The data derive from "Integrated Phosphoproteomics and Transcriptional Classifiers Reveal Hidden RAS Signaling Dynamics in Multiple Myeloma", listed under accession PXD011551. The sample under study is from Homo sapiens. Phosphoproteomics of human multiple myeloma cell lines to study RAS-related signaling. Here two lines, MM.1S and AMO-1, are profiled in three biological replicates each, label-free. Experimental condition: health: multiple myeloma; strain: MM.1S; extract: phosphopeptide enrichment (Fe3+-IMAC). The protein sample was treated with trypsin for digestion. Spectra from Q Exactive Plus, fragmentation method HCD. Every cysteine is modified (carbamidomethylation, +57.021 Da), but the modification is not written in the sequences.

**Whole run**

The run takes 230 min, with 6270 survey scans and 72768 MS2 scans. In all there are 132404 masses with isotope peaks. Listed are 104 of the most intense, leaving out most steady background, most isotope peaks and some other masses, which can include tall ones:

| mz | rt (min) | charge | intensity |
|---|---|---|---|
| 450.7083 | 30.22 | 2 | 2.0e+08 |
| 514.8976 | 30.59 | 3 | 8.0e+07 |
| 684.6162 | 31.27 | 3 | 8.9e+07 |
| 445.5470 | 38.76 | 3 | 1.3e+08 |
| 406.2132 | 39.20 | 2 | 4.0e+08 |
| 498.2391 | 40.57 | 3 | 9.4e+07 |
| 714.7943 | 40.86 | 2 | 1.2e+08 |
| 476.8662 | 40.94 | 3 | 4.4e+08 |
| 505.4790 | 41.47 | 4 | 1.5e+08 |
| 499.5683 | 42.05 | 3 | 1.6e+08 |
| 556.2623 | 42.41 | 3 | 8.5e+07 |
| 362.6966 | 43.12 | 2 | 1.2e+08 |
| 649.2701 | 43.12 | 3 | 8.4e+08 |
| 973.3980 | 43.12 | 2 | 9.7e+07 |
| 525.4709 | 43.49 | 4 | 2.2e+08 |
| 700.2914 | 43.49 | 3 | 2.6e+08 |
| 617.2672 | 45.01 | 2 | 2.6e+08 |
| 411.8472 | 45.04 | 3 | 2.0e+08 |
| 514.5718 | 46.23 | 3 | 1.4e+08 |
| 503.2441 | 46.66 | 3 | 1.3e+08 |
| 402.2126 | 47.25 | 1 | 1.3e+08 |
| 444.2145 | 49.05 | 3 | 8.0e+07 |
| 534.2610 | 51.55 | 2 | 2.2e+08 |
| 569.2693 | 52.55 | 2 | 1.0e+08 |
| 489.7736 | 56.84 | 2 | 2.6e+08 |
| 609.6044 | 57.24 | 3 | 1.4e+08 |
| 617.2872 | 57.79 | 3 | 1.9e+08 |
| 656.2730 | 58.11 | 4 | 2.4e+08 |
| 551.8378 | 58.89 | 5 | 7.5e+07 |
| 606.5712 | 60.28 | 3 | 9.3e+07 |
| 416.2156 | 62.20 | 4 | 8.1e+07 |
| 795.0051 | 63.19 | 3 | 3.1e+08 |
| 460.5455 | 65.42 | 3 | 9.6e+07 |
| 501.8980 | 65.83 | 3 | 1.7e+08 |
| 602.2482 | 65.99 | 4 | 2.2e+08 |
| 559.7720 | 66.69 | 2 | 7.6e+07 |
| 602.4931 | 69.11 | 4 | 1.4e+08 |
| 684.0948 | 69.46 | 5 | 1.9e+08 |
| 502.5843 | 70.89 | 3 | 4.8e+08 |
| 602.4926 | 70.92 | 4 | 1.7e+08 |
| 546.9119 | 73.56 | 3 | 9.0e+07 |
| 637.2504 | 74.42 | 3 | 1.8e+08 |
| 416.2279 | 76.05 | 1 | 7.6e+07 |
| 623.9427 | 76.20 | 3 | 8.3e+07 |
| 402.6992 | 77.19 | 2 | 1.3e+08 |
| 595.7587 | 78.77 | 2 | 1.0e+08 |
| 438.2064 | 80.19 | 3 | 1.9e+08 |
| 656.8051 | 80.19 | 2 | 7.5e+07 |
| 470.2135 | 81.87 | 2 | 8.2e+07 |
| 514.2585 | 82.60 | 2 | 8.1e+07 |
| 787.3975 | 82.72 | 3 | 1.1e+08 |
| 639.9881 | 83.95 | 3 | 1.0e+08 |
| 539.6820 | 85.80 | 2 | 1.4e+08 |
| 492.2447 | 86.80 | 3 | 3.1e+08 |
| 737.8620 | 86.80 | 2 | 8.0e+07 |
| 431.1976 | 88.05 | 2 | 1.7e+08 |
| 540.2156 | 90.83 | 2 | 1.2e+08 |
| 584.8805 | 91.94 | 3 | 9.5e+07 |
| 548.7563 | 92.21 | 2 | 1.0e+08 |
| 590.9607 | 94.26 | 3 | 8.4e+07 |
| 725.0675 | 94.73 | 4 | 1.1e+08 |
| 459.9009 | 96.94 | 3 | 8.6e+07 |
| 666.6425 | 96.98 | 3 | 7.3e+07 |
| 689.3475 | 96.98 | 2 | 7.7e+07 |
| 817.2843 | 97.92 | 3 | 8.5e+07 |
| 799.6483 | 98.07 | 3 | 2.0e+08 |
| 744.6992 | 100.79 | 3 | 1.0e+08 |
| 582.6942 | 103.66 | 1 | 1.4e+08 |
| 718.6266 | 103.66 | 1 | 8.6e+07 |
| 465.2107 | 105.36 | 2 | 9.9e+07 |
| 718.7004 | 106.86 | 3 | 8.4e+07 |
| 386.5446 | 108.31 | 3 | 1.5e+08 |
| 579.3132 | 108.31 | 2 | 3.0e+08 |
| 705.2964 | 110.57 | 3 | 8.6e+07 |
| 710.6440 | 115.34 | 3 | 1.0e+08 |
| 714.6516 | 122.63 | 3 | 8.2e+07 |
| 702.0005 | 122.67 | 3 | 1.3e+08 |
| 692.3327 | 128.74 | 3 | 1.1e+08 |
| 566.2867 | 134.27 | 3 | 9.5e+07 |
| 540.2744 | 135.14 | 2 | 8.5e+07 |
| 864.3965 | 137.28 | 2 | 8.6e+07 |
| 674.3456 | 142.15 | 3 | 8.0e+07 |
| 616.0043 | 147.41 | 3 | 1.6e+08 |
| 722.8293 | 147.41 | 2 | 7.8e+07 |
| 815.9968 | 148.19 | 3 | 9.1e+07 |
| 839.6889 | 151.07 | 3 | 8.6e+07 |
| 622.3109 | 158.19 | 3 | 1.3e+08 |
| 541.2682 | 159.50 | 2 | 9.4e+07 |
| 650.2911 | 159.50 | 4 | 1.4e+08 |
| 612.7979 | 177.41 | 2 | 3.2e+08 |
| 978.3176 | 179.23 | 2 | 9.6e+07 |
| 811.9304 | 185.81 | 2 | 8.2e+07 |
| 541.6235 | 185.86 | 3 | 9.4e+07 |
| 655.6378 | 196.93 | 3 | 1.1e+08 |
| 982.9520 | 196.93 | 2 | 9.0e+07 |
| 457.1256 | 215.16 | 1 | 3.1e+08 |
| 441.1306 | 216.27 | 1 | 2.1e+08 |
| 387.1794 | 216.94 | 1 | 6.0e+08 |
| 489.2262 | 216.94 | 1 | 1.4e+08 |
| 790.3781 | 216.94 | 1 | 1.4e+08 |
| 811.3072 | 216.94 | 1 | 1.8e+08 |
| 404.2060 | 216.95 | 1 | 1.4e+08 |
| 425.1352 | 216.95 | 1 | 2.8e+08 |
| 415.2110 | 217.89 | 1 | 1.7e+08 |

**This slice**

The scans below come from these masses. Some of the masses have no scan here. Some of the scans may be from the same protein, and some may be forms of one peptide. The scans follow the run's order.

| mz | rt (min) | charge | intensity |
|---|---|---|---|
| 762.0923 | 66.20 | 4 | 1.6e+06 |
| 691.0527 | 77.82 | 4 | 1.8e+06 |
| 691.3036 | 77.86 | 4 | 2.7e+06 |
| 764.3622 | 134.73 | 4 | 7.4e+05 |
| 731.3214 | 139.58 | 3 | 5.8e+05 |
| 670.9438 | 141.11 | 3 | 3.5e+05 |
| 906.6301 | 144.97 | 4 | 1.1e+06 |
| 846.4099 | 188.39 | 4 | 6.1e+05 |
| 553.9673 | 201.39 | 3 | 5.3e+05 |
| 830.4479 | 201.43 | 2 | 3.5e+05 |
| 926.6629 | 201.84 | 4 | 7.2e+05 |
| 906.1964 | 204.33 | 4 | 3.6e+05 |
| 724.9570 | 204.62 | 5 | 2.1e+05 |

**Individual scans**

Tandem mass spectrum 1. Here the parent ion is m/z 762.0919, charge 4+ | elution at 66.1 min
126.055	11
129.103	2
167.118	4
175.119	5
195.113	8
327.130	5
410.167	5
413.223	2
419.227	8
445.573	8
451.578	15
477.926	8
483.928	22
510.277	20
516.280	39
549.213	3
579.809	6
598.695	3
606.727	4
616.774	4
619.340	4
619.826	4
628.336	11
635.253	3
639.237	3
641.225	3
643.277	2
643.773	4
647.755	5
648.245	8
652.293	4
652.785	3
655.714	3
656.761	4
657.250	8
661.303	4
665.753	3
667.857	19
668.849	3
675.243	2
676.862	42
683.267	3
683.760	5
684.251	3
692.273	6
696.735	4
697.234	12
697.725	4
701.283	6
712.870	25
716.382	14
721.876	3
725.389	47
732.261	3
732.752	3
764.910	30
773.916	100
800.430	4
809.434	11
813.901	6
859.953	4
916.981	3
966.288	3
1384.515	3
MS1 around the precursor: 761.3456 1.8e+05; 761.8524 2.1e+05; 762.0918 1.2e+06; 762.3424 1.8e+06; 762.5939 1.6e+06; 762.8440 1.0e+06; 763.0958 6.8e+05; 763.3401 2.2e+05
Shortlist:
1) QRS(ph)HSGTS(ph)PDNTAPPPPPPRPQPSHSR, 35%
2) QRSHS(ph)GTS(ph)PDNTAPPPPPPRPQPSHSR, 20%
3) QRSHSGT(ph)S(ph)PDNTAPPPPPPRPQPSHSR, 10%
4) QRS(ph)HS(ph)GTSPDNTAPPPPPPRPQPSHSR, 10%
5) something else, 25%
Too few site-determining ions to place the modification firmly.
Fragment ions for the leading candidate: y_1+ at 175.12, y_10++ at 579.81, y_11++ at 628.34, y_11+++ at 419.23, y_12++ at 676.86, y_12+++ at 451.58, y_13++ at 725.39, y_13+++ at 483.93, y_14++ at 773.92, y_14+++ at 516.28, y_15++ at 809.43, y_16++ at 859.95, y_17++ at 916.98, y_11-NH3++ at 619.83, y_12-H2O++ at 667.86, y_13-H2O++ at 716.38, y_14-H2O++ at 764.91, y_15-H2O++ at 800.43, b_10-NH3++ at 598.70, b_11-NH3++ at 655.71, b_13-H3PO4++ at 701.28, int(PP-CO) at 167.12, int(PP) at 195.11, int(PDN) at 327.13

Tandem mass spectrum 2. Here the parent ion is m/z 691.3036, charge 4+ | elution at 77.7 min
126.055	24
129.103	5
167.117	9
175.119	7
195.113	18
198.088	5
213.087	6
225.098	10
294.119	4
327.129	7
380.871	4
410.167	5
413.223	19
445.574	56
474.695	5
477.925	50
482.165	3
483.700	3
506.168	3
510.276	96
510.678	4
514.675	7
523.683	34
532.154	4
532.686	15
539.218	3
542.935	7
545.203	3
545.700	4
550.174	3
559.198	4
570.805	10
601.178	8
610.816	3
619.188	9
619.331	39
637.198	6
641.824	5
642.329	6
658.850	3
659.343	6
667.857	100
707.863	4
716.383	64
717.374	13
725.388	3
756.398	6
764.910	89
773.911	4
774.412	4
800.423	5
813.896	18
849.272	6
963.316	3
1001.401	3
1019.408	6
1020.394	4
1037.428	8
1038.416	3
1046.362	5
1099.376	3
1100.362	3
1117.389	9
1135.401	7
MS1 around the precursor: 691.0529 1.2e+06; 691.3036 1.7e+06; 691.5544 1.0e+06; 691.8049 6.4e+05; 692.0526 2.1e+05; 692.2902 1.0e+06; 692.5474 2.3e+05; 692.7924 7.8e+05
Shortlist:
1) SHS(ph)GTSPDNTAPPPPPPRPQPSHS(ph)R at M+1, 40%
2) SHS(ph)GTSPDNTAPPPPPPRPQPS(ph)HSR at M+1, 30%
3) S(ph)HSGTSPDNTAPPPPPPRPQPSHS(ph)R at M+1, 15%
4) S(ph)HSGTSPDNTAPPPPPPRPQPS(ph)HSR at M+1, 10%
Too few site-determining ions to place the modification firmly.
Fragment ions for the leading candidate: y_1+ at 175.12, y_14++ at 813.90, y_14+++ at 542.94, b_2+ at 225.10, b_5+ at 550.17, b_6+ at 637.20, b_8+ at 849.27, b_9+ at 963.32, b_9++ at 482.17, b_10++ at 532.69, b_11+ at 1135.40, y_10-H3PO4++ at 570.81, y_11-H3PO4++ at 619.33, y_12-H3PO4++ at 667.86, y_13-H3PO4++ at 716.38, y_14-H3PO4++ at 764.91, y_15-H3PO4++ at 800.42, b_3-H3PO4+ at 294.12, b_5-H2O+ at 532.15, b_6-H3PO4+ at 539.22, b_6-H2O+ at 619.19, b_10-H2O+ at 1046.36, b_10-H3PO4++ at 483.70, b_10-H2O++ at 523.68, b_11-H3PO4+ at 1037.43, b_11-H2O+ at 1117.39, b_11-H2O++ at 559.20, int(PP-CO) at 167.12, int(PP) at 195.11, int(PD) at 213.09, int(PDN) at 327.13

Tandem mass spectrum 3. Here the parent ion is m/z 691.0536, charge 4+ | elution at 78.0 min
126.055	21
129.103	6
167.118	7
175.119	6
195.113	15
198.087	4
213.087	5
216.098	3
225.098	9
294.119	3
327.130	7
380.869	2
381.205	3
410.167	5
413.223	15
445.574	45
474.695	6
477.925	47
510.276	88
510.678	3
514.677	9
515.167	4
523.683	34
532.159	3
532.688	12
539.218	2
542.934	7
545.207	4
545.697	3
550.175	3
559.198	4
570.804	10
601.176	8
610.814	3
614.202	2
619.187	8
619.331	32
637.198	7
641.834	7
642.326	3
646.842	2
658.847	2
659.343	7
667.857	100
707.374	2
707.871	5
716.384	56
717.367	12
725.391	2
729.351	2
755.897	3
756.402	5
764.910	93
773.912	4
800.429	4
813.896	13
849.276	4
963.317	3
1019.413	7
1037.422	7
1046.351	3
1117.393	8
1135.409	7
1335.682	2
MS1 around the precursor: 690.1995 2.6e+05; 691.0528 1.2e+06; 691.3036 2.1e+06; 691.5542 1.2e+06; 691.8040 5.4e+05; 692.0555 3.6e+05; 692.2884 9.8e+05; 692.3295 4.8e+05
Shortlist:
1) SHS(ph)GTSPDNTAPPPPPPRPQPSHS(ph)R, 45%
2) SHS(ph)GTSPDNTAPPPPPPRPQPS(ph)HSR, 25%
3) S(ph)HSGTSPDNTAPPPPPPRPQPSHS(ph)R, 10%
4) S(ph)HSGTSPDNTAPPPPPPRPQPS(ph)HSR, 5%
Too few site-determining ions to place the modification firmly.
Fragment ions for the leading candidate: y_1+ at 175.12, y_14++ at 813.90, y_14+++ at 542.93, b_2+ at 225.10, b_6+ at 637.20, b_8+ at 849.28, b_9+ at 963.32, b_10++ at 532.69, b_11+ at 1135.41, y_10-H3PO4++ at 570.80, y_11-H3PO4++ at 619.33, y_12-H3PO4++ at 667.86, y_13-H3PO4++ at 716.38, y_14-H3PO4++ at 764.91, y_15-H3PO4++ at 800.43, b_3-H3PO4+ at 294.12, b_5-H2O+ at 532.16, b_6-H3PO4+ at 539.22, b_6-H2O+ at 619.19, b_10-H2O+ at 1046.35, b_10-H2O++ at 523.68, b_11-H3PO4+ at 1037.42, b_11-H2O+ at 1117.39, b_11-H2O++ at 559.20, int(PP-CO) at 167.12, int(PP) at 195.11, int(NT-H2O) at 198.09, int(PD) at 213.09, int(NT) at 216.10, int(PDN) at 327.13

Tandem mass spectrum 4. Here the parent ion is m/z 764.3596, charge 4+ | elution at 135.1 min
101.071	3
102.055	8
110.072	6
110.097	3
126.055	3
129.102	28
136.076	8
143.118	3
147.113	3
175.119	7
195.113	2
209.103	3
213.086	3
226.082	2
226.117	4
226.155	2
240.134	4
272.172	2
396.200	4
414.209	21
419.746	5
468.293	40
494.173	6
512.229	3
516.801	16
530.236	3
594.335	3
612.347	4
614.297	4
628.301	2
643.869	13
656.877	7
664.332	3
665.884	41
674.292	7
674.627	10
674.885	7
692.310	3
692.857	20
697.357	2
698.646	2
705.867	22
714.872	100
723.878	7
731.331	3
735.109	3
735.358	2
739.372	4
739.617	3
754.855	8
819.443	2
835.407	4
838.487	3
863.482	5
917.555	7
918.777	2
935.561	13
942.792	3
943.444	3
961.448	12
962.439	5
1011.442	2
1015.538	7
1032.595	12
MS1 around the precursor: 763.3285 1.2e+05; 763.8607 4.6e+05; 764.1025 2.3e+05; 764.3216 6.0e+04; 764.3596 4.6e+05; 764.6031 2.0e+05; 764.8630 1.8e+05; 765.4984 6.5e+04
Shortlist:
1) HAASYSSDSENQGSY(ph)SGVIPPPPGRGQVK at M+2, 10%
2) HAASYSSDSENQGSYS(ph)GVIPPPPGRGQVK at M+2, 10%
3) HAASYSSDSENQGS(ph)YSGVIPPPPGRGQVK at M+2, 10%
4) HAASYSSDS(ph)ENQGSYSGVIPPPPGRGQVK at M+2, 10%
5) something else, 60%
Too few site-determining ions to place the modification firmly.
Fragment ions for the leading candidate: y_1+ at 147.11, y_8+ at 838.49, y_8++ at 419.75, y_10+ at 1032.60, y_10++ at 516.80, b_2+ at 209.10, b_5+ at 530.24, y_1-H2O+ at 129.10, b_5-H2O+ at 512.23, immonium Q at 101.07, immonium E at 102.06, immonium H at 110.07, immonium Y at 136.08

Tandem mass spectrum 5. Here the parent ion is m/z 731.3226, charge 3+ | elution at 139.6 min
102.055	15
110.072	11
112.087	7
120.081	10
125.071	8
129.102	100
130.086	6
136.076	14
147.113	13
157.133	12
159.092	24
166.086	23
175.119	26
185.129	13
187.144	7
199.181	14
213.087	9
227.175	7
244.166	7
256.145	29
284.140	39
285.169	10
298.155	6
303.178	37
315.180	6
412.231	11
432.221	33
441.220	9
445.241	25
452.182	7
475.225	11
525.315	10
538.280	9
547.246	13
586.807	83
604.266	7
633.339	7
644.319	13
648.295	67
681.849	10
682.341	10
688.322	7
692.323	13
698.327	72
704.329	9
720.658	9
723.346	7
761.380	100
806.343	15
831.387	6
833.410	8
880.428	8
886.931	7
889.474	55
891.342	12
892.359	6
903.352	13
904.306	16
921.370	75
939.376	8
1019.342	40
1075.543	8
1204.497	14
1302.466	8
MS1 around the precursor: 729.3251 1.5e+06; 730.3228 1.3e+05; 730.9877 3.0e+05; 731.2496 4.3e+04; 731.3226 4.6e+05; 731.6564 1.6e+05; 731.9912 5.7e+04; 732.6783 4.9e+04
Shortlist:
1) RQSS(ph)SYDDPWKITDEQR at M+1, 40%
2) RQS(ph)SSYDDPWKITDEQR at M+1, 30%
3) RQSSS(ph)YDDPWKITDEQR at M+1, 25%
Too few site-determining ions to place the modification firmly.
Fragment ions for the leading candidate: y_1+ at 175.12, y_2+ at 303.18, y_3+ at 432.22, y_4+ at 547.25, y_5+ at 648.30, y_6+ at 761.38, y_7+ at 889.47, y_7++ at 445.24, y_8+ at 1075.54, y_8++ at 538.28, y_9++ at 586.81, y_10++ at 644.32, b_2+ at 285.17, b_8+ at 1019.34, b_10+ at 1302.47, b_4-H3PO4+ at 441.22, b_7-H3PO4+ at 806.34, b_8-H3PO4+ at 921.37, b_10-H3PO4+ at 1204.50, b_12-H3PO4++ at 723.35, b_14-H3PO4++ at 831.39, p-H3PO4+++ at 698.33, int(DP) at 213.09, int(PW-CO) at 256.15, int(PW) at 284.14, int(WK) at 315.18, int(PWKI) at 525.32, immonium E at 102.06, immonium R-NH3 at 112.09, immonium Y at 136.08, immonium W at 159.09

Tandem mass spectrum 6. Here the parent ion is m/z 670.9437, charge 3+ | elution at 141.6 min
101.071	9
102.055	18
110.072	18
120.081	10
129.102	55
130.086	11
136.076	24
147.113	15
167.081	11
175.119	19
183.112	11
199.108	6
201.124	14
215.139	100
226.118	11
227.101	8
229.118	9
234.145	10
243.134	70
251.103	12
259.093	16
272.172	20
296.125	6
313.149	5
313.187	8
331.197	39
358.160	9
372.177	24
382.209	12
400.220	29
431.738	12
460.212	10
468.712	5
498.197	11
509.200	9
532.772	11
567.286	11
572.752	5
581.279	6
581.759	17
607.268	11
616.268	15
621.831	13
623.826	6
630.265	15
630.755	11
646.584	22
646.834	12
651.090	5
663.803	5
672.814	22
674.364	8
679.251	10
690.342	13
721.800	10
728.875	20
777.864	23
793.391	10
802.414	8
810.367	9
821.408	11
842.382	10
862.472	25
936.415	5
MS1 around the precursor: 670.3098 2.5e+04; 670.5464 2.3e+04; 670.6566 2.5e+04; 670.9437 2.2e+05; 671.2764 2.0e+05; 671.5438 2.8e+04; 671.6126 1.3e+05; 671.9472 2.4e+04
Shortlist:
1) IEEVLS(ph)PEGS(ph)PSKS(ph)PSK, 90%
Fragment ions: y_1+ at 147.11, y_2+ at 234.15, y_3+ at 331.20, y_4+ at 498.20, y_7+ at 810.37, y_11++ at 630.76, b_2+ at 243.13, b_3+ at 372.18, y_1-H2O+ at 129.10, y_1-NH3+ at 130.09, y_3-H2O+ at 313.19, y_4-H3PO4+ at 400.22, y_9-H3PO4+ at 936.42, y_9-H3PO4++ at 468.71, y_11-H3PO4++ at 581.76, y_13-H3PO4++ at 721.80, a_2+ at 215.14, int(EEV) at 358.16, int(EVLS(ph)) at 509.20, immonium E at 102.06

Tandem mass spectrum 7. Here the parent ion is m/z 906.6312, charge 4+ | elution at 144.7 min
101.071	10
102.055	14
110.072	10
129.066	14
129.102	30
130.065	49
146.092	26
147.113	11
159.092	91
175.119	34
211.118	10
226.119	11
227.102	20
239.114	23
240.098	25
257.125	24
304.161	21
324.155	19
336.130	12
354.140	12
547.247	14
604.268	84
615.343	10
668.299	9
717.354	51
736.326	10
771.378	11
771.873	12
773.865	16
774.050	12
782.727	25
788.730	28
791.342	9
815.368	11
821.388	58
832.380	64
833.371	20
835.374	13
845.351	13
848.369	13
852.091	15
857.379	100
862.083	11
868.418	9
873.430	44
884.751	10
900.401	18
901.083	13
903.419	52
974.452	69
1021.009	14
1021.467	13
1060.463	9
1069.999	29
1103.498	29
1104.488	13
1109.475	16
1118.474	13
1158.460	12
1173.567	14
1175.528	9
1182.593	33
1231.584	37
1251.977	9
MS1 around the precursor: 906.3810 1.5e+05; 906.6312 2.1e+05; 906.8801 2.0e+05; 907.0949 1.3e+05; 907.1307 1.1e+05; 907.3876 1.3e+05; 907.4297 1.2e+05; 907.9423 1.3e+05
Shortlist:
1) ESHPHGVKRS(ph)AS(ph)PDDDLGSSNWEAADLGNEER at M+1, 55%
2) ES(ph)HPHGVKRSAS(ph)PDDDLGSSNWEAADLGNEER at M+1, 15%
3) ESHPHGVKRSAS(ph)PDDDLGS(ph)SNWEAADLGNEER at M+1, 5%
4) something else, 25%
Too few site-determining ions to place the modification firmly.
Fragment ions for the leading candidate: y_1+ at 175.12, y_2+ at 304.16, y_4+ at 547.25, y_5+ at 604.27, y_6+ at 717.35, y_7+ at 832.38, y_8+ at 903.42, y_9+ at 974.45, y_10+ at 1103.50, b_3+ at 354.14, b_3-H2O+ at 336.13, b_12-H3PO4++ at 668.30, b_21-H3PO4++ at 1118.47, b_21-H2O++ at 1158.46, a_1+ at 102.06, immonium H at 110.07, immonium W at 159.09

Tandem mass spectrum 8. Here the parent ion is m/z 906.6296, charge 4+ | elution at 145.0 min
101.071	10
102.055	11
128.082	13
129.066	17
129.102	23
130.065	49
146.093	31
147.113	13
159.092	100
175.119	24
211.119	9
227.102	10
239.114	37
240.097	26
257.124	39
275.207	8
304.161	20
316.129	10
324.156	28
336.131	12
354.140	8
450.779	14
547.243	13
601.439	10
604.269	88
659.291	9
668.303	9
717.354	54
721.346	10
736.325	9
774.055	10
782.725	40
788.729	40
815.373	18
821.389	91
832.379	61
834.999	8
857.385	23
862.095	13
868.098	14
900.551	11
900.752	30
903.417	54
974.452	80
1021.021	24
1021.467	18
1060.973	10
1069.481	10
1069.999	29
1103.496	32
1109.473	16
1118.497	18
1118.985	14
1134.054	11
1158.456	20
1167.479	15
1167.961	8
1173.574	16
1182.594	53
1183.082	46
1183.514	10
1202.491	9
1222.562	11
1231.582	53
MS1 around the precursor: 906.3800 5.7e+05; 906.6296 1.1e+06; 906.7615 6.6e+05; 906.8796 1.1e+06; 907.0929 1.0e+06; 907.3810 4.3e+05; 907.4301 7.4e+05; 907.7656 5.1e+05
Shortlist:
1) ESHPHGVKRS(ph)AS(ph)PDDDLGSSNWEAADLGNEER at M+1, 45%
2) ESHPHGVKRSAS(ph)PDDDLGS(ph)SNWEAADLGNEER at M+1, 10%
3) ES(ph)HPHGVKRSAS(ph)PDDDLGSSNWEAADLGNEER at M+1, 10%
4) ESHPHGVKRSAS(ph)PDDDLGSS(ph)NWEAADLGNEER at M+1, 10%
5) something else, 25%
Too few site-determining ions to place the modification firmly.
Fragment ions for the leading candidate: y_1+ at 175.12, y_2+ at 304.16, y_4+ at 547.24, y_5+ at 604.27, y_6+ at 717.35, y_7+ at 832.38, y_8+ at 903.42, y_9+ at 974.45, y_10+ at 1103.50, b_3+ at 354.14, b_3-H2O+ at 336.13, b_12-H3PO4++ at 668.30, b_21-H2O++ at 1158.46, a_1+ at 102.06, immonium W at 159.09

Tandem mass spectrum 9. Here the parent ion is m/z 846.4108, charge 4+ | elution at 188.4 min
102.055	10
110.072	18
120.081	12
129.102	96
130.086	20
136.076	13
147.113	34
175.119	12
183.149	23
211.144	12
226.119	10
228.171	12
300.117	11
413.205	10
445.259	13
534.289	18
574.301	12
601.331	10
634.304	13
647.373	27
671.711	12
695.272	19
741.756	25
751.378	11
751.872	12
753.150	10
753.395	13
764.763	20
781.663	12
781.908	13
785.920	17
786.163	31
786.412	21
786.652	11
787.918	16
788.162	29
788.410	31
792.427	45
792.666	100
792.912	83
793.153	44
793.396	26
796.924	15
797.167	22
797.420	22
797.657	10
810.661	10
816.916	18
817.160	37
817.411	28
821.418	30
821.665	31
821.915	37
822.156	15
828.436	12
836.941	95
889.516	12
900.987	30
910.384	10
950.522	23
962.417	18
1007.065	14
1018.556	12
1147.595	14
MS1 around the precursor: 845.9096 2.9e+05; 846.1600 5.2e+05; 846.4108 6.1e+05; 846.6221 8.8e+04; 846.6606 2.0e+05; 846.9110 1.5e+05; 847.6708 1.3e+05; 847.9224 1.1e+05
Shortlist:
1) TGS(ph)DHTNPTS(ph)PLLVKPSDLLEENKINSSVK at M+2, 35%
2) TGSDHT(ph)NPTS(ph)PLLVKPSDLLEENKINSSVK at M+2, 25%
3) T(ph)GSDHTNPTS(ph)PLLVKPSDLLEENKINSSVK at M+2, 15%
4) TGSDHTNPT(ph)S(ph)PLLVKPSDLLEENKINSSVK at M+2, 5%
5) something else, 20%
Too few site-determining ions to place the modification firmly.
Fragment ions for the leading candidate: y_1+ at 147.11, y_5+ at 534.29, y_6+ at 647.37, y_8+ at 889.52, y_8++ at 445.26, y_9+ at 1018.56, y_10+ at 1147.60, y_10++ at 574.30, y_14++ at 788.41, y_15++ at 836.94, y_16++ at 900.99, y_17++ at 950.52, y_18++ at 1007.07, y_18+++ at 671.71, y_20+++ at 741.76, y_21+++ at 797.42, y_1-H2O+ at 129.10, y_1-NH3+ at 130.09, y_2-H2O+ at 228.17, y_15-NH3++ at 828.44, b_7-H3PO4+ at 695.27, p-H3PO4++++ at 821.42, int(PSD) at 300.12, int(PSDL) at 413.21, immonium E at 102.06, immonium H at 110.07, p-H3PO4++++ isotope at 821.67, p-H3PO4++++ 2nd isotope at 821.92

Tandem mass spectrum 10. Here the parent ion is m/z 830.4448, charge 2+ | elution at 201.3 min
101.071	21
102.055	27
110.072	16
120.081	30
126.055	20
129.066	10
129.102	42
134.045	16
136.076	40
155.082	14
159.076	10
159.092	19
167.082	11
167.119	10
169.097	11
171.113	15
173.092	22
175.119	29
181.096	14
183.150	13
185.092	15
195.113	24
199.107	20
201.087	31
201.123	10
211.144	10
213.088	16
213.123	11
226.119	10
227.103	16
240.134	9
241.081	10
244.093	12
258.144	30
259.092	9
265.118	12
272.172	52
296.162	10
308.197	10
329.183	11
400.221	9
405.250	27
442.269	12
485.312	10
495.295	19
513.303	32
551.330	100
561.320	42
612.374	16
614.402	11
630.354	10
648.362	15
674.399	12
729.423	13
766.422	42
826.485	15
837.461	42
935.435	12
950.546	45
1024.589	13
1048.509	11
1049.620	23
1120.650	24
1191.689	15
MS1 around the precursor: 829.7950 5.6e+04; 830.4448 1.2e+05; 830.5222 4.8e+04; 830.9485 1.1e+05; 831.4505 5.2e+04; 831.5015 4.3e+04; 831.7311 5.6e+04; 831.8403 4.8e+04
Shortlist:
1) TGVLAAVLASQPS(ph)IPR, 98%
Fragment ions: y_1+ at 175.12, y_2+ at 272.17, y_8+ at 935.44, y_9+ at 1048.51, b_2+ at 159.08, b_3+ at 258.14, b_5+ at 442.27, b_6+ at 513.30, b_7+ at 612.37, y_5-H3PO4+ at 551.33, y_7-H3PO4+ at 766.42, y_8-H3PO4+ at 837.46, y_9-H3PO4+ at 950.55, y_10-H3PO4+ at 1049.62, y_11-H3PO4+ at 1120.65, y_12-H3PO4+ at 1191.69, b_3-H2O+ at 240.13, b_6-H2O+ at 495.30, a_6+ at 485.31, int(AV) at 171.11, int(IP-CO) at 183.15, int(IP) at 211.14, int(QP) at 226.12, int(LASQ) at 400.22, immonium Q at 101.07

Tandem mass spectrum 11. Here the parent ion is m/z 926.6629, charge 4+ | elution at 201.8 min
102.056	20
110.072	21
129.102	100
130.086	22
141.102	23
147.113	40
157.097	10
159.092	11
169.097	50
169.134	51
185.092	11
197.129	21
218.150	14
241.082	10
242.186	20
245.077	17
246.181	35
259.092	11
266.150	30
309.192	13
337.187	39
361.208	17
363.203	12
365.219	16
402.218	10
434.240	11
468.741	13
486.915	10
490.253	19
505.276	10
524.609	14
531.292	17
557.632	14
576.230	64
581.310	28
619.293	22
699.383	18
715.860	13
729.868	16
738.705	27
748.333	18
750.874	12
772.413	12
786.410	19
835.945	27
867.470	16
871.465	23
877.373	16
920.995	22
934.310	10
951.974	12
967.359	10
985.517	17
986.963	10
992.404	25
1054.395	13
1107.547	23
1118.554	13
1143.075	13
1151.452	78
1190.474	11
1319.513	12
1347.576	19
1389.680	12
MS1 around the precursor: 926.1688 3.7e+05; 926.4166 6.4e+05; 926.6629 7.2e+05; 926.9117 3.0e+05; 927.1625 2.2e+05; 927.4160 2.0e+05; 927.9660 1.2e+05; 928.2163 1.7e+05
Shortlist: unidentified

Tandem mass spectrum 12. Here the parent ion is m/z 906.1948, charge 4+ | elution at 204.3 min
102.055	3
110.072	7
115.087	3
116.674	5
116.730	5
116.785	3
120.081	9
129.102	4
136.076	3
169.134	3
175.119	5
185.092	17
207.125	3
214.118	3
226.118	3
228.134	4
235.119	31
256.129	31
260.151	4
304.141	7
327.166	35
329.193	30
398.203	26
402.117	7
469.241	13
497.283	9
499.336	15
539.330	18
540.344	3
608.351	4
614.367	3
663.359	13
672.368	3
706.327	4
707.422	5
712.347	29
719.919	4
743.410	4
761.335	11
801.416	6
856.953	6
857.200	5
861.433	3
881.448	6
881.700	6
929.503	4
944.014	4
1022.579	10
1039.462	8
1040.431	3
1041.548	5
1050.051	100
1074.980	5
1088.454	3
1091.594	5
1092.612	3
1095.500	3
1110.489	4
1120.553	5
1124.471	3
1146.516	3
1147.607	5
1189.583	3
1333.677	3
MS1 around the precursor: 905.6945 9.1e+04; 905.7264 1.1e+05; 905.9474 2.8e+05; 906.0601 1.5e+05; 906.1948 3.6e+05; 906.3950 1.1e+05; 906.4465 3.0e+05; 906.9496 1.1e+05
Shortlist:
1) RKPDIMLPLFARPGMYPDPHS(ph)PFAVS(ph)PIPGR at M+2, 90%
Fragment ions: y_1+ at 175.12, y_3+ at 329.19, y_5+ at 539.33, y_6+ at 706.33, y_10+ at 1120.55, y_13++ at 761.34, b_4+ at 497.28, b_12++ at 719.92, b_16++ at 944.01, b_18++ at 1050.05, y_6-H3PO4+ at 608.35, y_7-H3PO4+ at 707.42, y_10-H3PO4+ at 1022.58, y_11-H3PO4+ at 1189.58, y_13-H3PO4++ at 712.35, int(PH-CO) at 207.13, int(PH) at 235.12, int(PHS(ph)) at 402.12, immonium H at 110.07, immonium F at 120.08, immonium Y at 136.08

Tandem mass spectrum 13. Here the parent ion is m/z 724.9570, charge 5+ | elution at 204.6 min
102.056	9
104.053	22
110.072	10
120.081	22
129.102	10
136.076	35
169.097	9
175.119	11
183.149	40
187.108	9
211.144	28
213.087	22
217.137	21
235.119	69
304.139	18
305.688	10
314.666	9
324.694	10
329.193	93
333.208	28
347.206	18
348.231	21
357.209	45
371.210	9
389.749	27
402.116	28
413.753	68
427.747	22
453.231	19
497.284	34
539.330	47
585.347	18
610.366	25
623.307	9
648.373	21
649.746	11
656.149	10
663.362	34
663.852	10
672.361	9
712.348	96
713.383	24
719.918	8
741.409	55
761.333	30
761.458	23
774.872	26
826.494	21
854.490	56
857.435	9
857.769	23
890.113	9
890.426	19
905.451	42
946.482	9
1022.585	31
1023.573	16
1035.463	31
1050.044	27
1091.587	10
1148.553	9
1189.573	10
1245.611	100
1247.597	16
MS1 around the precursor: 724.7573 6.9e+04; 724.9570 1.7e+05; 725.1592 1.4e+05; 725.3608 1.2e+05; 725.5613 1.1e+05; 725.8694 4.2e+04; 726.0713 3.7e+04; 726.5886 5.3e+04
Shortlist:
1) RKPDIMLPLFARPGMYPDPHS(ph)PFAVS(ph)PIPGR at M+1, 90%
Fragment ions: y_1+ at 175.12, y_3+ at 329.19, y_5+ at 539.33, y_13++ at 761.33, b_4+ at 497.28, b_5+ at 610.37, b_5++ at 305.69, b_6+ at 741.41, b_6++ at 371.21, b_7+ at 854.49, b_7++ at 427.75, b_12++ at 719.92, b_18++ at 1050.04, y_10-H3PO4+ at 1022.59, y_11-H3PO4+ at 1189.57, y_13-H3PO4++ at 712.35, a_7+ at 826.49, int(LP-CO) at 183.15, int(LP) at 211.14, int(PD) at 213.09, int(PH) at 235.12, int(PHS(ph)) at 402.12, int(PLFAR) at 585.35, immonium M at 104.05, immonium H at 110.07, immonium F at 120.08, immonium Y at 136.08

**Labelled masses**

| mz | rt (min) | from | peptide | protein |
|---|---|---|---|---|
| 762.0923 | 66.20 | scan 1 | QRS(ph)HSGTS(ph)PDNTAPPPPPPRPQPSHSR (only a guess) | REPS1, if the peptide is right |
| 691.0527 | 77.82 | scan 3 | SHS(ph)GTSPDNTAPPPPPPRPQPSHS(ph)R (site uncertain) | REPS1 |
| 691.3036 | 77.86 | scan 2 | SHS(ph)GTSPDNTAPPPPPPRPQPSHS(ph)R at M+1 (site uncertain) | REPS1 |
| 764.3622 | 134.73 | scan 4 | HAASYSSDSENQGSY(ph)SGVIPPPPGRGQVK at M+2 (only a guess) | REPS1, if the peptide is right |
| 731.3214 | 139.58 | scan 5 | RQSS(ph)SYDDPWKITDEQR at M+1 (site uncertain) | REPS1 |
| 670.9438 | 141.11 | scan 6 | IEEVLS(ph)PEGS(ph)PSKS(ph)PSK | ADD3 |
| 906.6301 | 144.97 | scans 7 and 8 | ESHPHGVKRS(ph)AS(ph)PDDDLGSSNWEAADLGNEER at M+1 (uncertain) | SMAP, if the peptide is right |
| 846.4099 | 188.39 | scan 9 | TGS(ph)DHTNPTS(ph)PLLVKPSDLLEENKINSSVK at M+2 (only a guess) | REPS1, if the peptide is right |
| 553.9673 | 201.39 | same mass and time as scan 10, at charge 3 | TGVLAAVLASQPS(ph)IPR | REPS1 |
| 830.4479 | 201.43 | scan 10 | TGVLAAVLASQPS(ph)IPR | REPS1 |
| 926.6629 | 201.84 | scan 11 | no label | - |
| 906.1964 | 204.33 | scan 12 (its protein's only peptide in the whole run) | RKPDIMLPLFARPGMYPDPHS(ph)PFAVS(ph)PIPGR at M+2 | ETV3 (rests on one peptide) |
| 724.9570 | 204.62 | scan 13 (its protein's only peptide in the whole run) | RKPDIMLPLFARPGMYPDPHS(ph)PFAVS(ph)PIPGR at M+1 | ETV3 (rests on one peptide) |

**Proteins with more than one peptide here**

- Scans 2, 3, 5 and 10: 3 peptides of RalBP1-associated Eps domain-containing protein 1 (REPS1, Q96D71). These scans cover residues 270-286, 535-559 and 724-739 of its 796 residues. Scans 1, 4 and 9 may belong here too.